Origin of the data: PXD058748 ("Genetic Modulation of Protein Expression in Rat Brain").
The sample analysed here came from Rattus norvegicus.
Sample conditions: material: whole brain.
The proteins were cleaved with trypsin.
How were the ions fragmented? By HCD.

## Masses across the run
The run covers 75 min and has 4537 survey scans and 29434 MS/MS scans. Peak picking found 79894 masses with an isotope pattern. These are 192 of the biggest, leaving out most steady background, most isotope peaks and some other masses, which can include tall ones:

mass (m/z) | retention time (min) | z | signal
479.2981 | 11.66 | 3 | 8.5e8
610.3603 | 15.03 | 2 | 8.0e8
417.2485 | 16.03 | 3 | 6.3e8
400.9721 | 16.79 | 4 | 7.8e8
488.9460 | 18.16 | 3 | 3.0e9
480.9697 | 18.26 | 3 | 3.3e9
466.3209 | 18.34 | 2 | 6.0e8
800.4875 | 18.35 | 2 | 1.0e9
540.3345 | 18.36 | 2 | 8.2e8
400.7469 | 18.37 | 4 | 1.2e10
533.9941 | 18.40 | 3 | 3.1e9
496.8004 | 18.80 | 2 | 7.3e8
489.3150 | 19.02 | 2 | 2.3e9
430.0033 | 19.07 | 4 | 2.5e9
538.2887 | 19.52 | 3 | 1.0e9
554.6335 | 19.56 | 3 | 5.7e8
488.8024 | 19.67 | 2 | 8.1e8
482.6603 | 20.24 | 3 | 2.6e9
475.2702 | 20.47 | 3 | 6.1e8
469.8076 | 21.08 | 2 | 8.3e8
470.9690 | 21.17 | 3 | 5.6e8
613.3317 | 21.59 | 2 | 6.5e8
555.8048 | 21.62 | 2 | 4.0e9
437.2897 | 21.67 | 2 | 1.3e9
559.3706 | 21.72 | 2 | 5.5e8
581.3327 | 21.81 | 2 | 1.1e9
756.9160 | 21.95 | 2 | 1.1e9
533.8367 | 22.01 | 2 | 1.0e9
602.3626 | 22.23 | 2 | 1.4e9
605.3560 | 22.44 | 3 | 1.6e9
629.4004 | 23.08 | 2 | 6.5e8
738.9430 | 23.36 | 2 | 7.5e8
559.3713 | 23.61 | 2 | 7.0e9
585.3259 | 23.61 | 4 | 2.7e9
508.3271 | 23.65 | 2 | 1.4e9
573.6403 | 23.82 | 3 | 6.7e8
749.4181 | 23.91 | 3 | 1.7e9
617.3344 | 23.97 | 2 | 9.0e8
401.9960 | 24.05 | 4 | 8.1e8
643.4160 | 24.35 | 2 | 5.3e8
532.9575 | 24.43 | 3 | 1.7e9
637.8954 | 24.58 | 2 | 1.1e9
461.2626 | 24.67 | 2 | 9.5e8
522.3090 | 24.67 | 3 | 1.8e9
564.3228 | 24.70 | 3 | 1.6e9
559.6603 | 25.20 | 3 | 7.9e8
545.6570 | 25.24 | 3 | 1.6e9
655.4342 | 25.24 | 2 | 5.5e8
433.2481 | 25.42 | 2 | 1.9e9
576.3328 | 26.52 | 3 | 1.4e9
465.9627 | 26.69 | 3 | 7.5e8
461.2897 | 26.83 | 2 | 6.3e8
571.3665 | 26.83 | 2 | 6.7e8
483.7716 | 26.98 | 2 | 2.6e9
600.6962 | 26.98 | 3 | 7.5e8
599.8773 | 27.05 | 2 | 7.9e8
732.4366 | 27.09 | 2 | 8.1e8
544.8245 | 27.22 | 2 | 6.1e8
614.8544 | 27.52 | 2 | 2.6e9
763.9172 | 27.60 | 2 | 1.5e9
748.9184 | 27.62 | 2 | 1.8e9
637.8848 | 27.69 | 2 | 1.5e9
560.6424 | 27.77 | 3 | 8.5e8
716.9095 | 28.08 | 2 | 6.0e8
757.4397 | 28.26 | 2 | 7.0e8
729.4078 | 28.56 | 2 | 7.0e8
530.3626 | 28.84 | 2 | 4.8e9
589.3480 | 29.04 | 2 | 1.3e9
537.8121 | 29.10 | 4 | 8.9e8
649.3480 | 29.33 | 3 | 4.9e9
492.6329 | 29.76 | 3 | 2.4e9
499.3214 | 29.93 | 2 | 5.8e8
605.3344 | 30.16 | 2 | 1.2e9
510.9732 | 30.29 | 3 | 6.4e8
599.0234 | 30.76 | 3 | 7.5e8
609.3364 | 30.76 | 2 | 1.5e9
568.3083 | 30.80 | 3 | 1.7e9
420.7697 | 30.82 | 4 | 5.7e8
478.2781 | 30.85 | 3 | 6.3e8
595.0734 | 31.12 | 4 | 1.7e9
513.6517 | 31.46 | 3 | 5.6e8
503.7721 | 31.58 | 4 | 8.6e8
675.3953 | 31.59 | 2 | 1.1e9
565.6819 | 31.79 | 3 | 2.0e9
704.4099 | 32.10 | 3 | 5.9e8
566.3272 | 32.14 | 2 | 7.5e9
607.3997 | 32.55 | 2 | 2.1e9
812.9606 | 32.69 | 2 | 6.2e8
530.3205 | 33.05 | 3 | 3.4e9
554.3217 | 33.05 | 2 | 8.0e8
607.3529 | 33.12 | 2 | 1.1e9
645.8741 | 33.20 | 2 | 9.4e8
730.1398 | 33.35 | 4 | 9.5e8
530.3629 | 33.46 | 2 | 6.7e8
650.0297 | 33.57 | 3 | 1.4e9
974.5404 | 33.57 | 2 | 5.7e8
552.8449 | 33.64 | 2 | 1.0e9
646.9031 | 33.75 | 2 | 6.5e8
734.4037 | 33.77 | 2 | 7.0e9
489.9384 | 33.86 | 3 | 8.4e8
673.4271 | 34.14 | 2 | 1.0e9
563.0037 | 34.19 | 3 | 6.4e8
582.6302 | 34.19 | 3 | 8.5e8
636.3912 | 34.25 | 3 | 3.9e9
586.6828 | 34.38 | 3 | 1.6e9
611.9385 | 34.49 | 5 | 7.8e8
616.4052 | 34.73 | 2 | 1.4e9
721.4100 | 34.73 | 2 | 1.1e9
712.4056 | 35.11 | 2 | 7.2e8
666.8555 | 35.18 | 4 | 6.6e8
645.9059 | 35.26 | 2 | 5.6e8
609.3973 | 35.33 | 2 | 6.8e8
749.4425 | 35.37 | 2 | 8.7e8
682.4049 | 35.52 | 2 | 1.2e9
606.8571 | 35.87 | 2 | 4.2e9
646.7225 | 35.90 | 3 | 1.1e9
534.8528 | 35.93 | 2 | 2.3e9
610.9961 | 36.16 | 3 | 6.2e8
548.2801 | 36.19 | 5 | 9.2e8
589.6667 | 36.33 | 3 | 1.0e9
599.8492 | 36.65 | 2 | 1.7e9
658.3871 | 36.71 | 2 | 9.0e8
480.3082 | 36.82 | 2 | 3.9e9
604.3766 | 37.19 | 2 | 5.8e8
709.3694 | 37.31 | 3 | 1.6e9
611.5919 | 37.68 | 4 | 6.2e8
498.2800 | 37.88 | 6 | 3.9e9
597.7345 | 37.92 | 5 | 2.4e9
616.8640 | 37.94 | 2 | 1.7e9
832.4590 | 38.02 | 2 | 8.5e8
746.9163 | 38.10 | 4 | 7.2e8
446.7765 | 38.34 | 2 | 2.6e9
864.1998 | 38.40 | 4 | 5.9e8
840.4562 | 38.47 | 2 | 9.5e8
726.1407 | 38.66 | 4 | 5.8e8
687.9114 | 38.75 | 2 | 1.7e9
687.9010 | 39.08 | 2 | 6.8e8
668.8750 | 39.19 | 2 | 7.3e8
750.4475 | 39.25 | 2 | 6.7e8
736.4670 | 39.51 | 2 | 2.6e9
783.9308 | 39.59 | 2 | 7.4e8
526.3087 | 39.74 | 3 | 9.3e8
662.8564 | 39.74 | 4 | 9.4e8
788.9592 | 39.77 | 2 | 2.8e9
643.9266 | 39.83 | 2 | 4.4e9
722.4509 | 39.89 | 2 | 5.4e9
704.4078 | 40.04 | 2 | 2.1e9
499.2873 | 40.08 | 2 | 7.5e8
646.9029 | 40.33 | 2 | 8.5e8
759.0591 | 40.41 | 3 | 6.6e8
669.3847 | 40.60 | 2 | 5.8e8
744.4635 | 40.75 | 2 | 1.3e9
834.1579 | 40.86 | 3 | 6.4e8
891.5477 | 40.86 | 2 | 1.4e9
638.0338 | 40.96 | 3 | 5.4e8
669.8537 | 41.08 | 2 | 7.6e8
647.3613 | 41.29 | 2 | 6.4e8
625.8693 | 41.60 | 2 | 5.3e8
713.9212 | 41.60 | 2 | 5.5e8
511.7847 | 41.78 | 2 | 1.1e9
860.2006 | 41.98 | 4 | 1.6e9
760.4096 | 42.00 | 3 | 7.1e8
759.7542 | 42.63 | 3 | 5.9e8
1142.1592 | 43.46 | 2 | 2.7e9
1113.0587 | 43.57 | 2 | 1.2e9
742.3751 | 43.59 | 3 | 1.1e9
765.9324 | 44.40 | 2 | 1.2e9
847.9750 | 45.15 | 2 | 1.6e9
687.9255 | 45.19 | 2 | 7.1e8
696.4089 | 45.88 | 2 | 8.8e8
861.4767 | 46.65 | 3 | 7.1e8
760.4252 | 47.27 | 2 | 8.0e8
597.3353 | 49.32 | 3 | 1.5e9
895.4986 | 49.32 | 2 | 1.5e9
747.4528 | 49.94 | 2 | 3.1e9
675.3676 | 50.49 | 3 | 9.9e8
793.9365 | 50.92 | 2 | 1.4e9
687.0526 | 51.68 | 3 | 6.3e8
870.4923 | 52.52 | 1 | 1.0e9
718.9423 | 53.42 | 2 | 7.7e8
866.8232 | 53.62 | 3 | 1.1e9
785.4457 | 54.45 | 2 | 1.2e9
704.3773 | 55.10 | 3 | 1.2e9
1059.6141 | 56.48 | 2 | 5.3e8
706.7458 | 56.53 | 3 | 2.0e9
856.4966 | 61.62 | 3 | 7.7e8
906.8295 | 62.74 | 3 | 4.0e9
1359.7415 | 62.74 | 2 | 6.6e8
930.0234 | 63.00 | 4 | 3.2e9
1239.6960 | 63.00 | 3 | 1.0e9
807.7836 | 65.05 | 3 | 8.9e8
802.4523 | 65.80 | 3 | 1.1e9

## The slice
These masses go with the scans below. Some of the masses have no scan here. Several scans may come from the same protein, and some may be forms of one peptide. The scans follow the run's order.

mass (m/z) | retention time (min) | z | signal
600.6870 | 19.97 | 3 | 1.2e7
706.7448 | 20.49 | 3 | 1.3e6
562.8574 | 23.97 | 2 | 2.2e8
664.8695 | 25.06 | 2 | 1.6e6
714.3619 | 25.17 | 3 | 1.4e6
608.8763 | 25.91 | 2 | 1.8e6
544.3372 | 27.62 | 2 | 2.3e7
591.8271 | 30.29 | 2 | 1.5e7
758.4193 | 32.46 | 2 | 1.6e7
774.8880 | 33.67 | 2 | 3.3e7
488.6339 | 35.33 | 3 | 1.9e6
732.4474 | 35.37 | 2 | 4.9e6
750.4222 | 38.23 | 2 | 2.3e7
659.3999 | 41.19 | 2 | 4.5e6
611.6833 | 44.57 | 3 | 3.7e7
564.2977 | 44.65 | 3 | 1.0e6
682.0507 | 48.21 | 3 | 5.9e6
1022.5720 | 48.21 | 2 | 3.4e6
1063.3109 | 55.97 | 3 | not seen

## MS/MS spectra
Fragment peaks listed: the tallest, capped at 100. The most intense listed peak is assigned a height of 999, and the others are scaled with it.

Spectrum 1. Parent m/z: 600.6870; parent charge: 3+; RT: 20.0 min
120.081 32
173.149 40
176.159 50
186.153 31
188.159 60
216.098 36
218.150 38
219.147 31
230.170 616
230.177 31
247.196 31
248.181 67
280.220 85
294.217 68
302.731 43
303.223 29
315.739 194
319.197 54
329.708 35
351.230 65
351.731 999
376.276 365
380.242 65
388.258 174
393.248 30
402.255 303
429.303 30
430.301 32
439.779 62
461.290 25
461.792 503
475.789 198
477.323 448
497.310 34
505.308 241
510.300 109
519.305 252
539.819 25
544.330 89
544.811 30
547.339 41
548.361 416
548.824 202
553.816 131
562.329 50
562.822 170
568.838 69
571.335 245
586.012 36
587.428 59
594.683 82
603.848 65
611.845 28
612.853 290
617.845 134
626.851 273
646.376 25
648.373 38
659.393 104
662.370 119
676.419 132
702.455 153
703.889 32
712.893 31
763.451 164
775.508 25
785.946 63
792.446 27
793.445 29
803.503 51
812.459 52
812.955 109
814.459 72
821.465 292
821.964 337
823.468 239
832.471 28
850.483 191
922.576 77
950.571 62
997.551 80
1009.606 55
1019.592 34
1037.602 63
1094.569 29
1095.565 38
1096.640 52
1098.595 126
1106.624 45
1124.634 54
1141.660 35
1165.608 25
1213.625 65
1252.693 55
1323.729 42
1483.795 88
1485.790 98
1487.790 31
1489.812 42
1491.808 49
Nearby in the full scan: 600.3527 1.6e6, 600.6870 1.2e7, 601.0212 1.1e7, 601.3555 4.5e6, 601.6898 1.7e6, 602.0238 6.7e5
Likeliest peptide: [TMT6plex]-K[TMT6plex]DTFSSQATK[TMT6plex]
How sure: 99%
From: WD repeat-containing protein 91 (Wdr91, B2RYI0)
Annotation:
imm. F	120.08
int. SQ	216.10
cleaved tag	230.17
b1 2+	294.22
y4-H2O 2+	329.71
b2 2+	351.73
y1	376.28
b3-H2O 2+	393.25
b3 2+	402.26
b4 2+	475.79
y2	477.32
b5-H2O 2+	510.30
b5 2+	519.31
y3	548.36
b6-H2O 2+	553.82
b6 2+	562.82
b1	587.43
precursor-H2O 3+	594.68
b7-H2O 2+	617.85
b7 2+	626.85
y4-NH3	659.39
b8 2+	662.37
y4	676.42
b2	702.46
b9-H2O 2+	703.89
b9 2+	712.89
y5	763.45
a3	775.51
b3	803.50
y6-H2O	832.47
y6	850.48
a4	922.58
b4	950.57
y7	997.55
a5	1009.61
b5-H2O	1019.59
b5	1037.60
a6	1096.64
y8	1098.60
b6-H2O	1106.62
b6	1124.63
y9	1213.63
b7	1252.69
b8	1323.73

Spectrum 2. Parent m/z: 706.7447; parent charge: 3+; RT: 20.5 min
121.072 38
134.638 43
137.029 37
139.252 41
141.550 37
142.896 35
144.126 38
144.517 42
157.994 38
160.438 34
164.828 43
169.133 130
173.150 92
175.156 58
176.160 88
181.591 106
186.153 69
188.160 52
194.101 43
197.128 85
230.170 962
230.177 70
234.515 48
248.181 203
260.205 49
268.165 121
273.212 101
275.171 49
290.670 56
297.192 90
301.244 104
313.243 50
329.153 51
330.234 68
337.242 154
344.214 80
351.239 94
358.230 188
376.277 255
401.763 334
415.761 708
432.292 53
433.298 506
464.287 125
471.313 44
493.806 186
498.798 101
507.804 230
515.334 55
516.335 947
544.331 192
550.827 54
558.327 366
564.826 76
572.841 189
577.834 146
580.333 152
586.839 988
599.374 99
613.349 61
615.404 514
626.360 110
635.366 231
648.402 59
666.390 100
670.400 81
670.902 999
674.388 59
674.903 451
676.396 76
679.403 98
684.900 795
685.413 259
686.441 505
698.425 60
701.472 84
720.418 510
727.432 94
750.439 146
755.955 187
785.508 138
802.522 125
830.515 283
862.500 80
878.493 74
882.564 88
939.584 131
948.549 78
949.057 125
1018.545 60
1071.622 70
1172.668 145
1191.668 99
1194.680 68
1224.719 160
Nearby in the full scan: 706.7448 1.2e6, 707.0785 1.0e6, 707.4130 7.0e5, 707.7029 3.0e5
Likeliest peptide: [TMT6plex]-NK[TMT6plex]EPSTGPVAVM[Oxidation]GK[TMT6plex]
How sure: 99%
From: DnaJ heat shock protein family (Hsp40) member B5 (Dnajb5, A0A0G2K9H9)
Annotation:
cleaved tag	230.17
int. PVA	268.17
y3 2+	290.67
b1	344.21
b2 2+	351.24
y1	376.28
b3 2+	415.76
y2	433.30
b4 2+	464.29
b5-H2O 2+	498.80
b5 2+	507.80
y3-CH4SO	516.34
b6 2+	558.33
b7-H2O 2+	577.83
y3	580.33
b7 2+	586.84
y4-CH4SO	615.40
b8-H2O 2+	626.36
b8 2+	635.37
y4	679.40
b9 2+	684.90
precursor-CH4SO 3+	685.41
y5-CH4SO	686.44
b2	701.47
b10 2+	720.42
y5	750.44
y6-CH4SO	785.51
a3	802.52
b3	830.52
y7-CH4SO	882.56
y8-CH4SO	939.58
b7	1172.67
y10	1191.67
y11-CH4SO	1224.72

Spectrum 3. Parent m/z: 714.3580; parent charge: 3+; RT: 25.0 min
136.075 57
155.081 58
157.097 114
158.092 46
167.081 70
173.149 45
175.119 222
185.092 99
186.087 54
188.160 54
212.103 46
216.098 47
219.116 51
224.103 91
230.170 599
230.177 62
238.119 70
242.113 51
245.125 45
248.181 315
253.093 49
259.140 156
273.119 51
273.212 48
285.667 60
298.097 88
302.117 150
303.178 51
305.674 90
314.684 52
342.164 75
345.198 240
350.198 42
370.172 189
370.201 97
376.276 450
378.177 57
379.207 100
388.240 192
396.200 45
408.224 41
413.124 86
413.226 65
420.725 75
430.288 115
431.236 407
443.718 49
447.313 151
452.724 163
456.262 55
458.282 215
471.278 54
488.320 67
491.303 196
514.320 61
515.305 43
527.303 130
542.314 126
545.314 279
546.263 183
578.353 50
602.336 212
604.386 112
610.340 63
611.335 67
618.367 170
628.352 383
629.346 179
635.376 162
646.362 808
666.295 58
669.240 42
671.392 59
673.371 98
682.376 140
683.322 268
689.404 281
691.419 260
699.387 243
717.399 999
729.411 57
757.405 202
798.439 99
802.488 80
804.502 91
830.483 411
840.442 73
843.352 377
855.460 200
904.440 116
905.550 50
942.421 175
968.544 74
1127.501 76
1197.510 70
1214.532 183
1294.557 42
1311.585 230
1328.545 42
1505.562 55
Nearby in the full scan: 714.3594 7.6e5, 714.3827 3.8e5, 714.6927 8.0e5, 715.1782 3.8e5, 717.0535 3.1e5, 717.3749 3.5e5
Likeliest peptide: [TMT6plex]-DLSTALPSGQVC[Carbamidomethyl]HDQQR
How sure: 99%
From: NCK interacting protein with SH3 domain (Nckipsd, D3ZWX4)
Annotation:
int. PS-CO	157.10
y1-NH3	158.09
int. PS-H2O	167.08
y1	175.12
int. PS	185.09
int. GQ	186.09
int. PSG-H2O	224.10
cleaved tag	230.17
int. PSG	242.11
int. HD	253.09
int. SGQ	273.12
int. C[Carbamidomethyl]H	298.10
y2	303.18
y5 2+	342.16
b1	345.20
int. PSGQ	370.17
int. C[Carbamidomethyl]HD	413.12
y3-H2O	413.23
a2	430.29
y3	431.24
b2	458.28
b3-H2O	527.30
b3	545.31
y4	546.26
a4	618.37
b4-H2O	628.35
b4	646.36
y5-NH3	666.30
y5	683.32
a5	689.40
b5-H2O	699.39
b5	717.40
a6	802.49
b6	830.48
y6	843.35
y7	942.42
y9	1127.50
y10-NH3	1197.51
y10	1214.53
y11-NH3	1294.56
y11	1311.59

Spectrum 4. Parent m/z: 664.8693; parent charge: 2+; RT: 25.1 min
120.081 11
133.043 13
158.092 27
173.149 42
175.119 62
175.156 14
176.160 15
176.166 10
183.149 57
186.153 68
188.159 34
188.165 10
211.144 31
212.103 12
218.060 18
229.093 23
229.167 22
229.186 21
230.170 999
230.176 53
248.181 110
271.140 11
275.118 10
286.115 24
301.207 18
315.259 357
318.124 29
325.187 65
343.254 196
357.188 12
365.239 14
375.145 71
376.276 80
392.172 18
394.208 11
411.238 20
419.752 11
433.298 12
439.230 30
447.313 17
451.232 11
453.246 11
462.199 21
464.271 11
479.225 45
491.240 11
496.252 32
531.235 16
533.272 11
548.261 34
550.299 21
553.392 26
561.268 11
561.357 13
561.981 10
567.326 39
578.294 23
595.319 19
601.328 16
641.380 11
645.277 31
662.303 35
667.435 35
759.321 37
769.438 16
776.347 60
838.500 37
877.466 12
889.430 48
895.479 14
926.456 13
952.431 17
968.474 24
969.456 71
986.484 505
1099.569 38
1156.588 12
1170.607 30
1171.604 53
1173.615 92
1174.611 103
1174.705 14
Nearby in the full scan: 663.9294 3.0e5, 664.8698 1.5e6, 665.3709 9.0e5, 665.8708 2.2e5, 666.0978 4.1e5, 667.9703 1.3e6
Likeliest peptide: [TMT6plex]-IPLNNGVGC[Carbamidomethyl]R
How sure: 99%
From: Endoplasmic reticulum-Golgi intermediate compartment protein (Ergic1, A0ABK0LBR7)
Annotation:
imm. C(cam)	133.04
y1-NH3	158.09
y1	175.12
cleaved tag	230.17
int. NGV	271.14
int. NNG	286.12
a1	315.26
y2-NH3	318.12
int. PLN	325.19
b1	343.25
y3-NH3	375.15
y3	392.17
int. PLNN	439.23
y4	491.24
int. PLNNG	496.25
y5-NH3	531.24
y5	548.26
b3	553.39
int. PLNNGV	595.32
y6-NH3	645.28
y6	662.30
b4	667.44
y7-NH3	759.32
y7	776.35
b6	838.50
y8	889.43
y9-NH3	969.46
y9	986.48

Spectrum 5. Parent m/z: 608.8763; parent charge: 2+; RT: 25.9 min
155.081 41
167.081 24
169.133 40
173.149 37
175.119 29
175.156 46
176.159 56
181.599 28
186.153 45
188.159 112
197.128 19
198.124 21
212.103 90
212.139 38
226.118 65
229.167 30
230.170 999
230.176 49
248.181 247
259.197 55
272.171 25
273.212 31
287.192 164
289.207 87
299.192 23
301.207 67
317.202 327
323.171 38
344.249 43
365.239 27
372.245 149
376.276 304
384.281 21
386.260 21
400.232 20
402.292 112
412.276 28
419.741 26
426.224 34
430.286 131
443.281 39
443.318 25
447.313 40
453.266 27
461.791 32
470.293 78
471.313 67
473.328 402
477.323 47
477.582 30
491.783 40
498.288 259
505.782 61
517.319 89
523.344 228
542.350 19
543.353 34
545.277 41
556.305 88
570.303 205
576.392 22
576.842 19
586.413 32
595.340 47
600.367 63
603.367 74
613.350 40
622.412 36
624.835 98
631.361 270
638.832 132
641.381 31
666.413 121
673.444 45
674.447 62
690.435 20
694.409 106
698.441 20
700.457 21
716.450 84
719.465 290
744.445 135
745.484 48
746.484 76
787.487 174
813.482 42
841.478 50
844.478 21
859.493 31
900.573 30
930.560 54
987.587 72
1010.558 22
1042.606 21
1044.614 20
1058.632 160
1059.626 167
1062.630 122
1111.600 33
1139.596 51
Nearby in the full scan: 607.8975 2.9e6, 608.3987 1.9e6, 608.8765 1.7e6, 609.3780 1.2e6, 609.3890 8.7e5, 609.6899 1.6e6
Likeliest peptide: [TMT6plex]-GPNPVFK[TMT6plex]
How sure: 95%
From: Synaptotagmin 16 (Syt16, A0A0G2K644)
Annotation:
cleaved tag	230.17
a1	259.20
b1	287.19
y1	376.28
a3	470.29
b3	498.29
y2	523.34
b4	595.34
precursor-NH3 2+	600.37
y3	622.41
a5	666.41
b5	694.41
y4	719.47
a6	813.48
b6	841.48
y6	930.56

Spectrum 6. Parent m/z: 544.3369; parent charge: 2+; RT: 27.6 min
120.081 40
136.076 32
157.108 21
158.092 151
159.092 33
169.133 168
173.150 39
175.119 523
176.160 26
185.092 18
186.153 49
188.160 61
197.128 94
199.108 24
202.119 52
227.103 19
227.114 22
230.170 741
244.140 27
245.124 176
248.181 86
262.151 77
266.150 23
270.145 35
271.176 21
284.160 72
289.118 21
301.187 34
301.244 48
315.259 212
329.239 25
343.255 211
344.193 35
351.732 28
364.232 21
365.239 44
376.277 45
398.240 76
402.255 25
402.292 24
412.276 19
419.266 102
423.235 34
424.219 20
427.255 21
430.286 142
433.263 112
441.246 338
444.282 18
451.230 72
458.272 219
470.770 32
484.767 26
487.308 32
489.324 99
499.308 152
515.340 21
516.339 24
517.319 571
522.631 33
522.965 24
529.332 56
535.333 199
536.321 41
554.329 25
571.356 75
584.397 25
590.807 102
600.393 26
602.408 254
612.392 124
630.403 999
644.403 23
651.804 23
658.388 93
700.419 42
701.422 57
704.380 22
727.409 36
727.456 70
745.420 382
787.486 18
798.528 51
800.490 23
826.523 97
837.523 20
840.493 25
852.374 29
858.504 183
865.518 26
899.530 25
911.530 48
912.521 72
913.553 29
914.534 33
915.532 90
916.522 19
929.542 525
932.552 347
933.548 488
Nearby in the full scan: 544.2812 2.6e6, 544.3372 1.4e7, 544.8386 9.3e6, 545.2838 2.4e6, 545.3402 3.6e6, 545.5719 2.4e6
Likeliest peptide: [TMT6plex]-LSSLPVSR
How sure: 99%
From: Enhancer trap locus 4 (Etl4, A0A8I6A455)
Annotation:
y1-H2O	157.11
y1-NH3	158.09
int. PV-CO	169.13
y1	175.12
int. PV	197.13
cleaved tag	230.17
y2-H2O	244.14
y2-NH3	245.12
y2	262.15
int. PVS-H2O	266.15
int. PVS	284.16
a1	315.26
b1	343.26
y3-NH3	344.19
a2	402.29
b2-H2O	412.28
b2	430.29
y4-NH3	441.25
y4	458.27
a3	489.32
b3-H2O	499.31
b3	517.32
precursor-H2O 2+	535.33
y5-NH3	554.33
y5	571.36
a4	602.41
b4-H2O	612.39
b4	630.40
y6	658.39
y7-H2O	727.41
b5	727.46
y7	745.42
a6	798.53
b6	826.52
b7	913.55

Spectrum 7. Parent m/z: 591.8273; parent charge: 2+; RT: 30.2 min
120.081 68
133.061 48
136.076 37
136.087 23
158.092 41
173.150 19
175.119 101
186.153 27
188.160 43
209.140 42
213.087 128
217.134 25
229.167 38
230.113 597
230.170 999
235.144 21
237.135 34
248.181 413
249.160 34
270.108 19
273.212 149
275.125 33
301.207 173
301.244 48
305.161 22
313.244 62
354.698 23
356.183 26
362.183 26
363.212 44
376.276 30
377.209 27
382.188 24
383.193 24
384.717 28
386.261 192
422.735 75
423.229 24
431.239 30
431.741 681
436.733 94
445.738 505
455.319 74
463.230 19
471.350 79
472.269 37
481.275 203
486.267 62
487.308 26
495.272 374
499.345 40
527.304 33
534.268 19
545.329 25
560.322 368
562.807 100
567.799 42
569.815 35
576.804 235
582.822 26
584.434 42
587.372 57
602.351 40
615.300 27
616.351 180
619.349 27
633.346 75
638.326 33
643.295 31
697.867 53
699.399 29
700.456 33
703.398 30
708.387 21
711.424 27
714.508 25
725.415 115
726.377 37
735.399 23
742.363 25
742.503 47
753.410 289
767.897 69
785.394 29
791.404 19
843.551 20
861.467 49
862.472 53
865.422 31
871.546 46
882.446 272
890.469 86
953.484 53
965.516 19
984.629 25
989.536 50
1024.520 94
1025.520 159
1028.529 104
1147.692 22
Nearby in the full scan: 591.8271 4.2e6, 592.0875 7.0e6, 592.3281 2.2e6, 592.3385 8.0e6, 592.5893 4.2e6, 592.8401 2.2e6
Likeliest peptide: [TMT6plex]-APFGTTGFR
How sure: 90%
From: Transmembrane protein 121B (Tmem121b, M0R697)
Annotation:
imm. F	120.08
y1-NH3	158.09
y1	175.12
cleaved tag	230.17
a1	273.21
b1	301.21
y2-NH3	305.16
y3-NH3	362.18
y4-NH3	463.23
b3	545.33
precursor-H2O 2+	582.82
b4	602.35
y6	638.33
b5	703.40
y7	785.39
b7	861.47
b7 isotope	862.47
y8-NH3	865.42
y8	882.45

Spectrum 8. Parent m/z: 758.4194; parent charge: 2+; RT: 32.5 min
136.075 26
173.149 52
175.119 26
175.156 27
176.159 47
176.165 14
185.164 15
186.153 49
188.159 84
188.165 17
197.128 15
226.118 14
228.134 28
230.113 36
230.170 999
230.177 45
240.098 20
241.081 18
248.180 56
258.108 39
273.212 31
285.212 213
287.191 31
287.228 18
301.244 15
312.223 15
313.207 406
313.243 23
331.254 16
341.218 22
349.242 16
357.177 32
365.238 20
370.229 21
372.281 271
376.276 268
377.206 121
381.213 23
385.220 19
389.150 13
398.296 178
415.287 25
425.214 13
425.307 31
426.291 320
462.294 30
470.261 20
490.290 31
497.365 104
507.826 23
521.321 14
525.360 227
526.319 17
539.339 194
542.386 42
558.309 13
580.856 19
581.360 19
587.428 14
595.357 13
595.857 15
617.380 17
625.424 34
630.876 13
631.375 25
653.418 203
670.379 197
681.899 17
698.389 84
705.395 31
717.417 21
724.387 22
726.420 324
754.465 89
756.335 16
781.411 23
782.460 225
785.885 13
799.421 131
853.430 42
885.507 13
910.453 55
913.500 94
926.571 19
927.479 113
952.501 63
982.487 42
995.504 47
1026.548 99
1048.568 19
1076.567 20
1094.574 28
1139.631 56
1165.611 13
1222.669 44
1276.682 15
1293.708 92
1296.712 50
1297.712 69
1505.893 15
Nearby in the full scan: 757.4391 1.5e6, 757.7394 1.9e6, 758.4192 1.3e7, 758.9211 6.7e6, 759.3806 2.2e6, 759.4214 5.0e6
Likeliest peptide: [TMT6plex]-M[Oxidation]IVQEMYK[TMT6plex]
How sure: 99%
From: NCK interacting protein with SH3 domain (Nckipsd, D3ZWX4)
Annotation:
imm. Y	136.08
cleaved tag	230.17
y1	376.28
b1	377.21
b2-CH4SO	426.29
a2	462.29
b2	490.29
b3-CH4SO	525.36
y2	539.34
b4-CH4SO	653.42
y3	670.38
b4	717.42
precursor-CH4SO 2+	726.42
y4-H2O	781.41
b5-CH4SO	782.46
y4	799.42
y5-NH3	910.45
b6-CH4SO	913.50
y5	927.48
y6	1026.55
b7-CH4SO	1076.57
y7	1139.63

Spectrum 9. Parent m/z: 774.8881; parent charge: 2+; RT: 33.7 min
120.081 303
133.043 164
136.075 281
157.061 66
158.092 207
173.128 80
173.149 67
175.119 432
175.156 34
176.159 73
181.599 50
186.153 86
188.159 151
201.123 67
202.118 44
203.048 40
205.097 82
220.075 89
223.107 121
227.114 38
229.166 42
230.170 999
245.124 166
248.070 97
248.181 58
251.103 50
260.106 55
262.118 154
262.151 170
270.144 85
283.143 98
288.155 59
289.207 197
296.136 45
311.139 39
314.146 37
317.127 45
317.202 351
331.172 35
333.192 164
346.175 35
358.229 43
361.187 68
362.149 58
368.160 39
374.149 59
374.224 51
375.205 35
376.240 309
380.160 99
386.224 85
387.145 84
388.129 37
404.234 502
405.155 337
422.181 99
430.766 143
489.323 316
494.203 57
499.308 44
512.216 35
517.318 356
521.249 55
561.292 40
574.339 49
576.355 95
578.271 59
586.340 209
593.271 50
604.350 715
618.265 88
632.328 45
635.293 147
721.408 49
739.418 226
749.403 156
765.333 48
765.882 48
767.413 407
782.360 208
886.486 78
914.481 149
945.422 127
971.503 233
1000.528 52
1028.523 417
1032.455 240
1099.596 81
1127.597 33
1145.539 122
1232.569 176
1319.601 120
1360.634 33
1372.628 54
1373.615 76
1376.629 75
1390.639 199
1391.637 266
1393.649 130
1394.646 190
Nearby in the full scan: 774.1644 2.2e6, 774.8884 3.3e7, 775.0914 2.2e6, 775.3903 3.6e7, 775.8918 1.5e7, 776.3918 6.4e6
Likeliest peptide: [TMT6plex]-SSLSYFGGVC[Carbamidomethyl]SR
How sure: 99%
From: ADAM metallopeptidase domain 23 (Adam23, A0A8I6AMQ9)
Annotation:
imm. F	120.08
imm. C(cam)	133.04
imm. Y	136.08
y1-NH3	158.09
int. SL-CO	173.13
y1	175.12
int. SL	201.12
int. FG	205.10
int. C[Carbamidomethyl]S-CO	220.08
int. SY-CO	223.11
cleaved tag	230.17
y2-NH3	245.12
int. C[Carbamidomethyl]S	248.07
int. SY	251.10
int. VC[Carbamidomethyl]	260.11
int. FGG	262.12
y2	262.15
int. SLS-H2O	270.14
int. YF-CO	283.14
int. SLS	288.16
a1	289.21
int. YF	311.14
int. GVC[Carbamidomethyl]	317.13
b1	317.20
int. FGGV	361.19
int. YFG	368.16
int. GGVC[Carbamidomethyl]	374.15
a2	376.24
b2-H2O	386.22
b2	404.23
y3-NH3	405.16
y3	422.18
a3	489.32
b3-H2O	499.31
b3	517.32
y4	521.25
a4	576.36
y5	578.27
b4-H2O	586.34
b4	604.35
y6-NH3	618.27
y6	635.29
a5	739.42
b5-H2O	749.40
y7-NH3	765.33
precursor-H2O 2+	765.88
b5	767.41
y7	782.36
a6	886.49
b6	914.48
y8	945.42
b7	971.50
a8	1000.53
b8	1028.52
y9	1032.46
a9	1099.60
b9	1127.60
y10	1145.54
y11	1232.57

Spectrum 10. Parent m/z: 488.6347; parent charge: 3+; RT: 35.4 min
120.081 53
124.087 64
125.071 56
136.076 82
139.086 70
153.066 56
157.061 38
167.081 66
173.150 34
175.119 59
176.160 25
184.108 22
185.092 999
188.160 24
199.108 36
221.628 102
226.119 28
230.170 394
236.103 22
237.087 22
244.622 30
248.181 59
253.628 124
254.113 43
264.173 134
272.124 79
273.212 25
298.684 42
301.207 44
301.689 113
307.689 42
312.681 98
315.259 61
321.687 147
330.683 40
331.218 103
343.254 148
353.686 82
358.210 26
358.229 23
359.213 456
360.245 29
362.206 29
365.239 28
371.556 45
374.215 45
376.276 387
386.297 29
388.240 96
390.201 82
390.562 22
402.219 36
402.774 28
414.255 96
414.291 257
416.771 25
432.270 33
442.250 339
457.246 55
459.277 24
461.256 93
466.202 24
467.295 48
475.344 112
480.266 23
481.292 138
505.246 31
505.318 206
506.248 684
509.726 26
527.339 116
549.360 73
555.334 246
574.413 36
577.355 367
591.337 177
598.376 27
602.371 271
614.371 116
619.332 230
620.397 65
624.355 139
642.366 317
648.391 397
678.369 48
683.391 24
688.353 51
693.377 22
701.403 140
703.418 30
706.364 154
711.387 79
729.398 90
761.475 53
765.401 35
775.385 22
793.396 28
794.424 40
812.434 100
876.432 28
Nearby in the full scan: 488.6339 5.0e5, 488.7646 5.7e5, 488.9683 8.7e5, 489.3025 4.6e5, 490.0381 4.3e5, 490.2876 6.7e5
Likeliest peptide: [TMT6plex]-LAYAITPEK[TMT6plex]
How sure: 99%
From: Sodium-dependent dopamine transporter (Slc6a3, P23977)
Annotation:
imm. Y	136.08
cleaved tag	230.17
y3 2+	301.69
a1	315.26
b1	343.25
y1	376.28
a2	386.30
b2	414.29
y2	505.32
a3	549.36
b3	577.36
y3	602.37
a4	620.40
b4	648.39
y4	703.42
b5	761.48

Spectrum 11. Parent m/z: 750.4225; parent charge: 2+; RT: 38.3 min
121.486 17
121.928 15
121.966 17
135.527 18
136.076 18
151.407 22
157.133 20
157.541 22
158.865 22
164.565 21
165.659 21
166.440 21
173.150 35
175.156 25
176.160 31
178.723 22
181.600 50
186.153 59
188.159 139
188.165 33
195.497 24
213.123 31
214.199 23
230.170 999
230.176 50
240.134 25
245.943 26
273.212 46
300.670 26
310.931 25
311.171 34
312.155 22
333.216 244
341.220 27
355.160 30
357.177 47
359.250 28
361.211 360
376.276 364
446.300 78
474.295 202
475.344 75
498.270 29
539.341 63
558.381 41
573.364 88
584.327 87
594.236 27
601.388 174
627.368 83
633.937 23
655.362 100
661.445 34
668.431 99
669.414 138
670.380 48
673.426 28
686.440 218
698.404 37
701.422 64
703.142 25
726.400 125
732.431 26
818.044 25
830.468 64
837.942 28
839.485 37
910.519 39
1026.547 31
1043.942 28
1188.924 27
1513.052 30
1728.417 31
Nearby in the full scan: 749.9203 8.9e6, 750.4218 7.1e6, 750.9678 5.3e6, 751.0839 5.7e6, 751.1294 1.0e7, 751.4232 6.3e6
Relative to scan 8, this peptide measures about 15.99 Da lighter. Shared peaks include scan 8's y1, y2, y3 and y6. Moved by the same mass: scan 8's b1 to 361.21, b2 to 474.30, b4 to 701.42.
Likeliest peptide: [TMT6plex]-MIVQEMYK[TMT6plex]
How sure: 99%
From: NCK interacting protein with SH3 domain (Nckipsd, D3ZWX4)
Annotation:
imm. Y	136.08
cleaved tag	230.17
a1	333.22
int. IVQ	341.22
int. VQE	357.18
y1-NH3	359.25
b1	361.21
y1	376.28
a2	446.30
b2	474.30
y2	539.34
b3	573.36
y3	670.38
a4	673.43
b4	701.42
b5	830.47
y6	1026.55

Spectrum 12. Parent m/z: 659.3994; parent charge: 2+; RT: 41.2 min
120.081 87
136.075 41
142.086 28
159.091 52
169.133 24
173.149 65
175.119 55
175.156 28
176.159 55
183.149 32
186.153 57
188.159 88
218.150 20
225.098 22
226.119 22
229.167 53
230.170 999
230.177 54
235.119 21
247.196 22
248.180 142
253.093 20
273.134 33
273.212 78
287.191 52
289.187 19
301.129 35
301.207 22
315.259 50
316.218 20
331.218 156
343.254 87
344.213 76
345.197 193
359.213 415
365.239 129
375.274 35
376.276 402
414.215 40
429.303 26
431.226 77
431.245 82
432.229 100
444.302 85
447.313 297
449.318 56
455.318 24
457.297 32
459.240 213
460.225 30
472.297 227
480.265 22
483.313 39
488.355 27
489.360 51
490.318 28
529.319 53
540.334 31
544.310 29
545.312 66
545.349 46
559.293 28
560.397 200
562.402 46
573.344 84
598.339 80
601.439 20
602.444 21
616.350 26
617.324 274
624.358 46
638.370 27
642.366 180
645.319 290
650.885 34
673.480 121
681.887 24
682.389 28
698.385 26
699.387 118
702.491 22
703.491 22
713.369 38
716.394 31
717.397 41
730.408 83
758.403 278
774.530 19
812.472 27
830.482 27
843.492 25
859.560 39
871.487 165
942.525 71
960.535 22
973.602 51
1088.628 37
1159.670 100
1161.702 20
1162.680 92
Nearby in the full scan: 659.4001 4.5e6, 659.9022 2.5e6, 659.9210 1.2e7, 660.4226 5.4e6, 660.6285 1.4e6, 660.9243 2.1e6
Likeliest peptide: [TMT6plex]-DNWLLAK[TMT6plex]
How sure: 99%
From: THO complex subunit 2 (Thoc2, A0A0G2K8V3)
Annotation:
imm. W	159.09
cleaved tag	230.17
b1	345.20
y1	376.28
int. NWL	414.22
y2-H2O	429.30
a2	431.25
y2	447.31
b2	459.24
y3	560.40
a3	617.32
b3	645.32
precursor-NH3 2+	650.89
y4	673.48
a4	730.41
b4	758.40
a5	843.49
y5	859.56
b5	871.49
b6	942.53
y6	973.60
Probable co-eluting peptide: [TMT6plex]-SDIATLLK[TMT6plex], 2+, precursor 659.92. Ions: b2 432.23, y2 489.36, b3 545.31, y3 602.44, b4 616.35, y4 703.49, b5 717.40, y5 774.53, b6 830.48

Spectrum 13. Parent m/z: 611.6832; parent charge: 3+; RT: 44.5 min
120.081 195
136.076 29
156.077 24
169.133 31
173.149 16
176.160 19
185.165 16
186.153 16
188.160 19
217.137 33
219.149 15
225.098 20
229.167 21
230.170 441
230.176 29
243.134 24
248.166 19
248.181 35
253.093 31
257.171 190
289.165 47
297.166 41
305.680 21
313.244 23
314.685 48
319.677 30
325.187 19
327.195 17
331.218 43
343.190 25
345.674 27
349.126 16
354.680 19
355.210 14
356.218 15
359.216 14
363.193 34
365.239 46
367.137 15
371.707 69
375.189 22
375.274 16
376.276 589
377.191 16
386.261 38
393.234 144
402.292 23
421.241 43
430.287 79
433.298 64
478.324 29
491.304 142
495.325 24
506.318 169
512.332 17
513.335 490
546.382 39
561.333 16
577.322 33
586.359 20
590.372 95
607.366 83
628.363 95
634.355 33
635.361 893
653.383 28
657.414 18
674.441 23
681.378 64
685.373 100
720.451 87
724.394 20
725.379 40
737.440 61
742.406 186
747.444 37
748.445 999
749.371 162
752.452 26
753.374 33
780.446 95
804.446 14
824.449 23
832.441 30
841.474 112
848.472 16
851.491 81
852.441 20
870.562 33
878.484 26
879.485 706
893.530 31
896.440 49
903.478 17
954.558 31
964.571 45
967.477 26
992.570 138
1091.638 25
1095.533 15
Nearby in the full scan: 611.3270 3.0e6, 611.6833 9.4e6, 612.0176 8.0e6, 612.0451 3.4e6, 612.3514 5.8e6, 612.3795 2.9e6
Likeliest peptide: [TMT6plex]-YLELMIVNDHK[TMT6plex]
How sure: 99%
From: ADAM metallopeptidase domain 23 (Adam23, A0A8I6AMQ9)
Annotation:
imm. Y	136.08
int. DH-CO	225.10
cleaved tag	230.17
int. LE	243.13
int. DH	253.09
y2 2+	257.17
y3-H2O 2+	305.68
y3 2+	314.69
int. LEL	356.22
y4-NH3 2+	363.19
a1	365.24
int. NDH	367.14
y4 2+	371.71
y1	376.28
b1	393.23
y5 2+	421.24
a2	478.32
y2-H2O	495.33
b2	506.32
y2	513.34
a3	607.37
y3	628.36
b3	635.36
a4	720.45
y4-H2O	724.39
y4-NH3	725.38
y4	742.41
b4	748.45
y5-NH3	824.45
y5	841.47
a5	851.49
b5	879.49
y6	954.56
a6	964.57
b6	992.57
b7	1091.64

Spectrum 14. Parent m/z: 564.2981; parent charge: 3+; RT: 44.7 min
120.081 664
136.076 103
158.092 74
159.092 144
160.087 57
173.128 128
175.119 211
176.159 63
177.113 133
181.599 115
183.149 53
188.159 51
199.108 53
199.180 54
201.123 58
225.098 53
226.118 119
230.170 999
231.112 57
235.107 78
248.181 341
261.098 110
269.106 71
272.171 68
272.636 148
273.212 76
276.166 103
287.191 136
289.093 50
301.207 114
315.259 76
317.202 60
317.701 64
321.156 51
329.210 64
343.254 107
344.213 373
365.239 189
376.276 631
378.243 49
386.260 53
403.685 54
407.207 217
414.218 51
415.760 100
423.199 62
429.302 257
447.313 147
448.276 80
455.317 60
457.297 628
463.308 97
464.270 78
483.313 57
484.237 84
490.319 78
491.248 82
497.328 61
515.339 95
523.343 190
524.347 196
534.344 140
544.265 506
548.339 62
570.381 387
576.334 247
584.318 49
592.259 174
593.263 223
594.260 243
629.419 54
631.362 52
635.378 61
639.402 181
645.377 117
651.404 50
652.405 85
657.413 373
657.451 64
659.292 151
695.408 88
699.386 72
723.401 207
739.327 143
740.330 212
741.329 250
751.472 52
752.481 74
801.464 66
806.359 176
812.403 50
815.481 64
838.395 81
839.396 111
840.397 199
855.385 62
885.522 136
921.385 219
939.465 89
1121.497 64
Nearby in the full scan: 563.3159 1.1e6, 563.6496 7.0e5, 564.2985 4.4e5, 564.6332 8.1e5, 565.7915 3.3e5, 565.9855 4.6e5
Likeliest peptide: [TMT6plex]-NLLSIDFDHMTR
How sure: 99%
From: Teneurin transmembrane protein 1 (Tenm1, A0ABK0LR19)
Annotation:
imm. F	120.08
y1-NH3	158.09
y1	175.12
cleaved tag	230.17
y4 2+	272.64
y2	276.17
b1	344.21
y6 2+	403.69
y3	407.21
a2	429.30
b2	457.30
y4	544.27
b3	570.38
a4	629.42
b4-H2O	639.40
b4	657.41
y5	659.29
b5-H2O	752.48
y6	806.36
b6	885.52
y7	921.39
y9	1121.50

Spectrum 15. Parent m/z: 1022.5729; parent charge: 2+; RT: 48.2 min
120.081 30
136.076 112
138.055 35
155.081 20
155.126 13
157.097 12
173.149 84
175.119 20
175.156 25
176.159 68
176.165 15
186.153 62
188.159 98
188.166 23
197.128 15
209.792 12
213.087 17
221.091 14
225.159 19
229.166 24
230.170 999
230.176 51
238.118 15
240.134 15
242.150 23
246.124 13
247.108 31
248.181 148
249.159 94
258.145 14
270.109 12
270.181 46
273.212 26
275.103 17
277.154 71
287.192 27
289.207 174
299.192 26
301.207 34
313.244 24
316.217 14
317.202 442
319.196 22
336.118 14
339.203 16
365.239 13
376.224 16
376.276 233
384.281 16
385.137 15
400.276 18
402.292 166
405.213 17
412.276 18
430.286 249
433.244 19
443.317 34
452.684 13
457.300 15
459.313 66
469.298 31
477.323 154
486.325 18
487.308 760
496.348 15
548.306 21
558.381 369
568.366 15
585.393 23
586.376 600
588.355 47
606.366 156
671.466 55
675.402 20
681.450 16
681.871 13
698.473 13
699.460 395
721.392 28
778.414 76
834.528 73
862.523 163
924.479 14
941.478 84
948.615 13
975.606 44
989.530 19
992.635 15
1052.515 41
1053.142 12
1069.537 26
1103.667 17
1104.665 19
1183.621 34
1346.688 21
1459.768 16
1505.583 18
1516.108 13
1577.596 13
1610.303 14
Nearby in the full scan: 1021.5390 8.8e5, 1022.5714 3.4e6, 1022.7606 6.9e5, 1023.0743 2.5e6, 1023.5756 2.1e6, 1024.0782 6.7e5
Likeliest peptide: [TMT6plex]-SLGVLYLQYGDETK[TMT6plex]
How sure: 99%
From: Enhancer trap locus 4 (Etl4, A0A8I6A455)
Annotation:
imm. Y	136.08
int. GV	157.10
int. YG	221.09
cleaved tag	230.17
int. LQ	242.15
int. LY-CO	249.16
int. LGV	270.18
int. LY	277.15
a1	289.21
b1	317.20
int. YGD	336.12
int. VLY	376.22
y1	376.28
a2	402.29
int. YLQ	405.21
b2-H2O	412.28
b2	430.29
int. GVLY	433.24
a3	459.31
b3-H2O	469.30
y2	477.32
b3	487.31
a4	558.38
b4-H2O	568.37
b4	586.38
y3-H2O	588.36
y3	606.37
a5	671.47
b5-H2O	681.45
b5	699.46
y4	721.39
y5	778.41
a6	834.53
b6	862.52
y6	941.48
b7	975.61
y7-NH3	1052.52
y7	1069.54
b8	1103.67
b8 isotope	1104.67

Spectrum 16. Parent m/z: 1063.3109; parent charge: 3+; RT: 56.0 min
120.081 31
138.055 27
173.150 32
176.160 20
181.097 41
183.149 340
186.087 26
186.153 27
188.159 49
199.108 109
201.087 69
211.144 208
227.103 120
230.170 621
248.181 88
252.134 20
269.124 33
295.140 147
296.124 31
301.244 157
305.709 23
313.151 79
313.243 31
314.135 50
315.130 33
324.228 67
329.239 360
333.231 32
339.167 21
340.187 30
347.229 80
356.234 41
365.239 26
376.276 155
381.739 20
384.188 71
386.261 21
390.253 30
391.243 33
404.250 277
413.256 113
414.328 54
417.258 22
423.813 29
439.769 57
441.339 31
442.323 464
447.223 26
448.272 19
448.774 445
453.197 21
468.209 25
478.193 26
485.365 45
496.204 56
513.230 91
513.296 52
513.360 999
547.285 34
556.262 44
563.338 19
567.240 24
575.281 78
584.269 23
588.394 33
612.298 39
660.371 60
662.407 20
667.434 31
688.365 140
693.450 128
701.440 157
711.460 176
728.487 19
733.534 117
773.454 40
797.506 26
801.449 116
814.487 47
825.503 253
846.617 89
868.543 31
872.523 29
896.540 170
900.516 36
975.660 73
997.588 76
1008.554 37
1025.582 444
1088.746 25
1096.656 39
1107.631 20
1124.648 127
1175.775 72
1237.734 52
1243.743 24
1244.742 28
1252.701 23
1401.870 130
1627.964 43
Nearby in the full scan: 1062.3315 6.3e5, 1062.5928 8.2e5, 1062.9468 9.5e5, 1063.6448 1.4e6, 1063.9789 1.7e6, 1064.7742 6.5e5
Likeliest peptide: [TMT6plex]-VIAPTNAEVLPILPEPESLELK[TMT6plex]K[TMT6plex]
How sure: 99%
From: MAP kinase-activating death domain protein (Madd, O08873)
Annotation:
int. PT-H2O	181.10
int. LP-CO	183.15
int. NA	186.09
int. PT	199.11
int. AE	201.09
int. LP	211.14
int. PE	227.10
cleaved tag	230.17
int. PTN-H2O	295.14
int. PES-H2O	296.12
a1	301.24
int. PTN	313.15
int. PES	314.14
int. NAE	315.13
int. LPI	324.23
b1	329.24
int. LPE	340.19
y1	376.28
int. APTN	384.19
a2	414.33
y3 2+	423.81
b2	442.32
int. PEPE	453.20
a3	485.37
int. PTNAE	513.23
b3	513.36
int. PESLE	556.26
y6 2+	588.39
int. PTNAEV	612.30
b5-H2O	693.45
y8 2+	701.44
b5	711.46
y2	733.53
a6	797.51
y10 2+	814.49
b6	825.50
y3	846.62
a7	868.54
b7	896.54
y4	975.66
a8	997.59
b8-NH3	1008.55
b8	1025.58
y5	1088.75
a9	1096.66
b9-NH3	1107.63
b9	1124.65
y6	1175.78
b10	1237.73
y8	1401.87
y10	1627.96

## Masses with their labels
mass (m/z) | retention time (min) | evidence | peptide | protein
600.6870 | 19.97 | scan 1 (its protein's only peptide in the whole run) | [TMT6plex]-K[TMT6plex]DTFSSQATK[TMT6plex] | Wdr91 (rests on one peptide)
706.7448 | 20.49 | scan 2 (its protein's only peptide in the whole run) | [TMT6plex]-NK[TMT6plex]EPSTGPVAVM[Oxidation]GK[TMT6plex] | Dnajb5 (rests on one peptide)
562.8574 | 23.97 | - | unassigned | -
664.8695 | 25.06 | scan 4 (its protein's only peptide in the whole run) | [TMT6plex]-IPLNNGVGC[Carbamidomethyl]R | Ergic1 (rests on one peptide)
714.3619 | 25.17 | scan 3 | [TMT6plex]-DLSTALPSGQVC[Carbamidomethyl]HDQQR | Nckipsd
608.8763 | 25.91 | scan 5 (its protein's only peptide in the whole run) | [TMT6plex]-GPNPVFK[TMT6plex] | Syt16 (rests on one peptide)
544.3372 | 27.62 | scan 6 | [TMT6plex]-LSSLPVSR | Etl4
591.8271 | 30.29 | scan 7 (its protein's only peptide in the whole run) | [TMT6plex]-APFGTTGFR | Tmem121b (rests on one peptide)
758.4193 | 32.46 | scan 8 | [TMT6plex]-M[Oxidation]IVQEMYK[TMT6plex] | Nckipsd
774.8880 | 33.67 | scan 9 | [TMT6plex]-SSLSYFGGVC[Carbamidomethyl]SR | Adam23
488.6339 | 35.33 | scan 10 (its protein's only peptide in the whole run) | [TMT6plex]-LAYAITPEK[TMT6plex] | Slc6a3 (rests on one peptide)
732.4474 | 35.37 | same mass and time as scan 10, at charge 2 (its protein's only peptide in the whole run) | [TMT6plex]-LAYAITPEK[TMT6plex] | Slc6a3 (rests on one peptide)
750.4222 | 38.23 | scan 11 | [TMT6plex]-MIVQEMYK[TMT6plex] | Nckipsd
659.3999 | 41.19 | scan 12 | [TMT6plex]-DNWLLAK[TMT6plex] | Thoc2
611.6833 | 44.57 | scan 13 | [TMT6plex]-YLELMIVNDHK[TMT6plex] | Adam23
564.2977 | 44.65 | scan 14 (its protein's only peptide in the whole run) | [TMT6plex]-NLLSIDFDHMTR | Tenm1 (rests on one peptide)
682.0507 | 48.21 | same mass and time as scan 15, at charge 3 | [TMT6plex]-SLGVLYLQYGDETK[TMT6plex] | Etl4
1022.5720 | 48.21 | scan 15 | [TMT6plex]-SLGVLYLQYGDETK[TMT6plex] | Etl4
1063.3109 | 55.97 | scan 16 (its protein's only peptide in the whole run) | [TMT6plex]-VIAPTNAEVLPILPEPESLELK[TMT6plex]K[TMT6plex] | Madd (rests on one peptide)

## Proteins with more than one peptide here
- Scans 3, 8 and 11: 2 peptides of NCK interacting protein with SH3 domain (Nckipsd, D3ZWX4). These scans cover residues 414-430 and 754-761 of its 771 residues.
- Scans 6 and 15: 2 peptides of Enhancer trap locus 4 (Etl4, A0A8I6A455). These scans cover residues 183-196 and 351-358 of its 1345 residues.
- Scans 9 and 13: 2 peptides of ADAM metallopeptidase domain 23 (Adam23, A0A8I6AMQ9). These scans cover residues 296-306 and 395-406 of its 879 residues.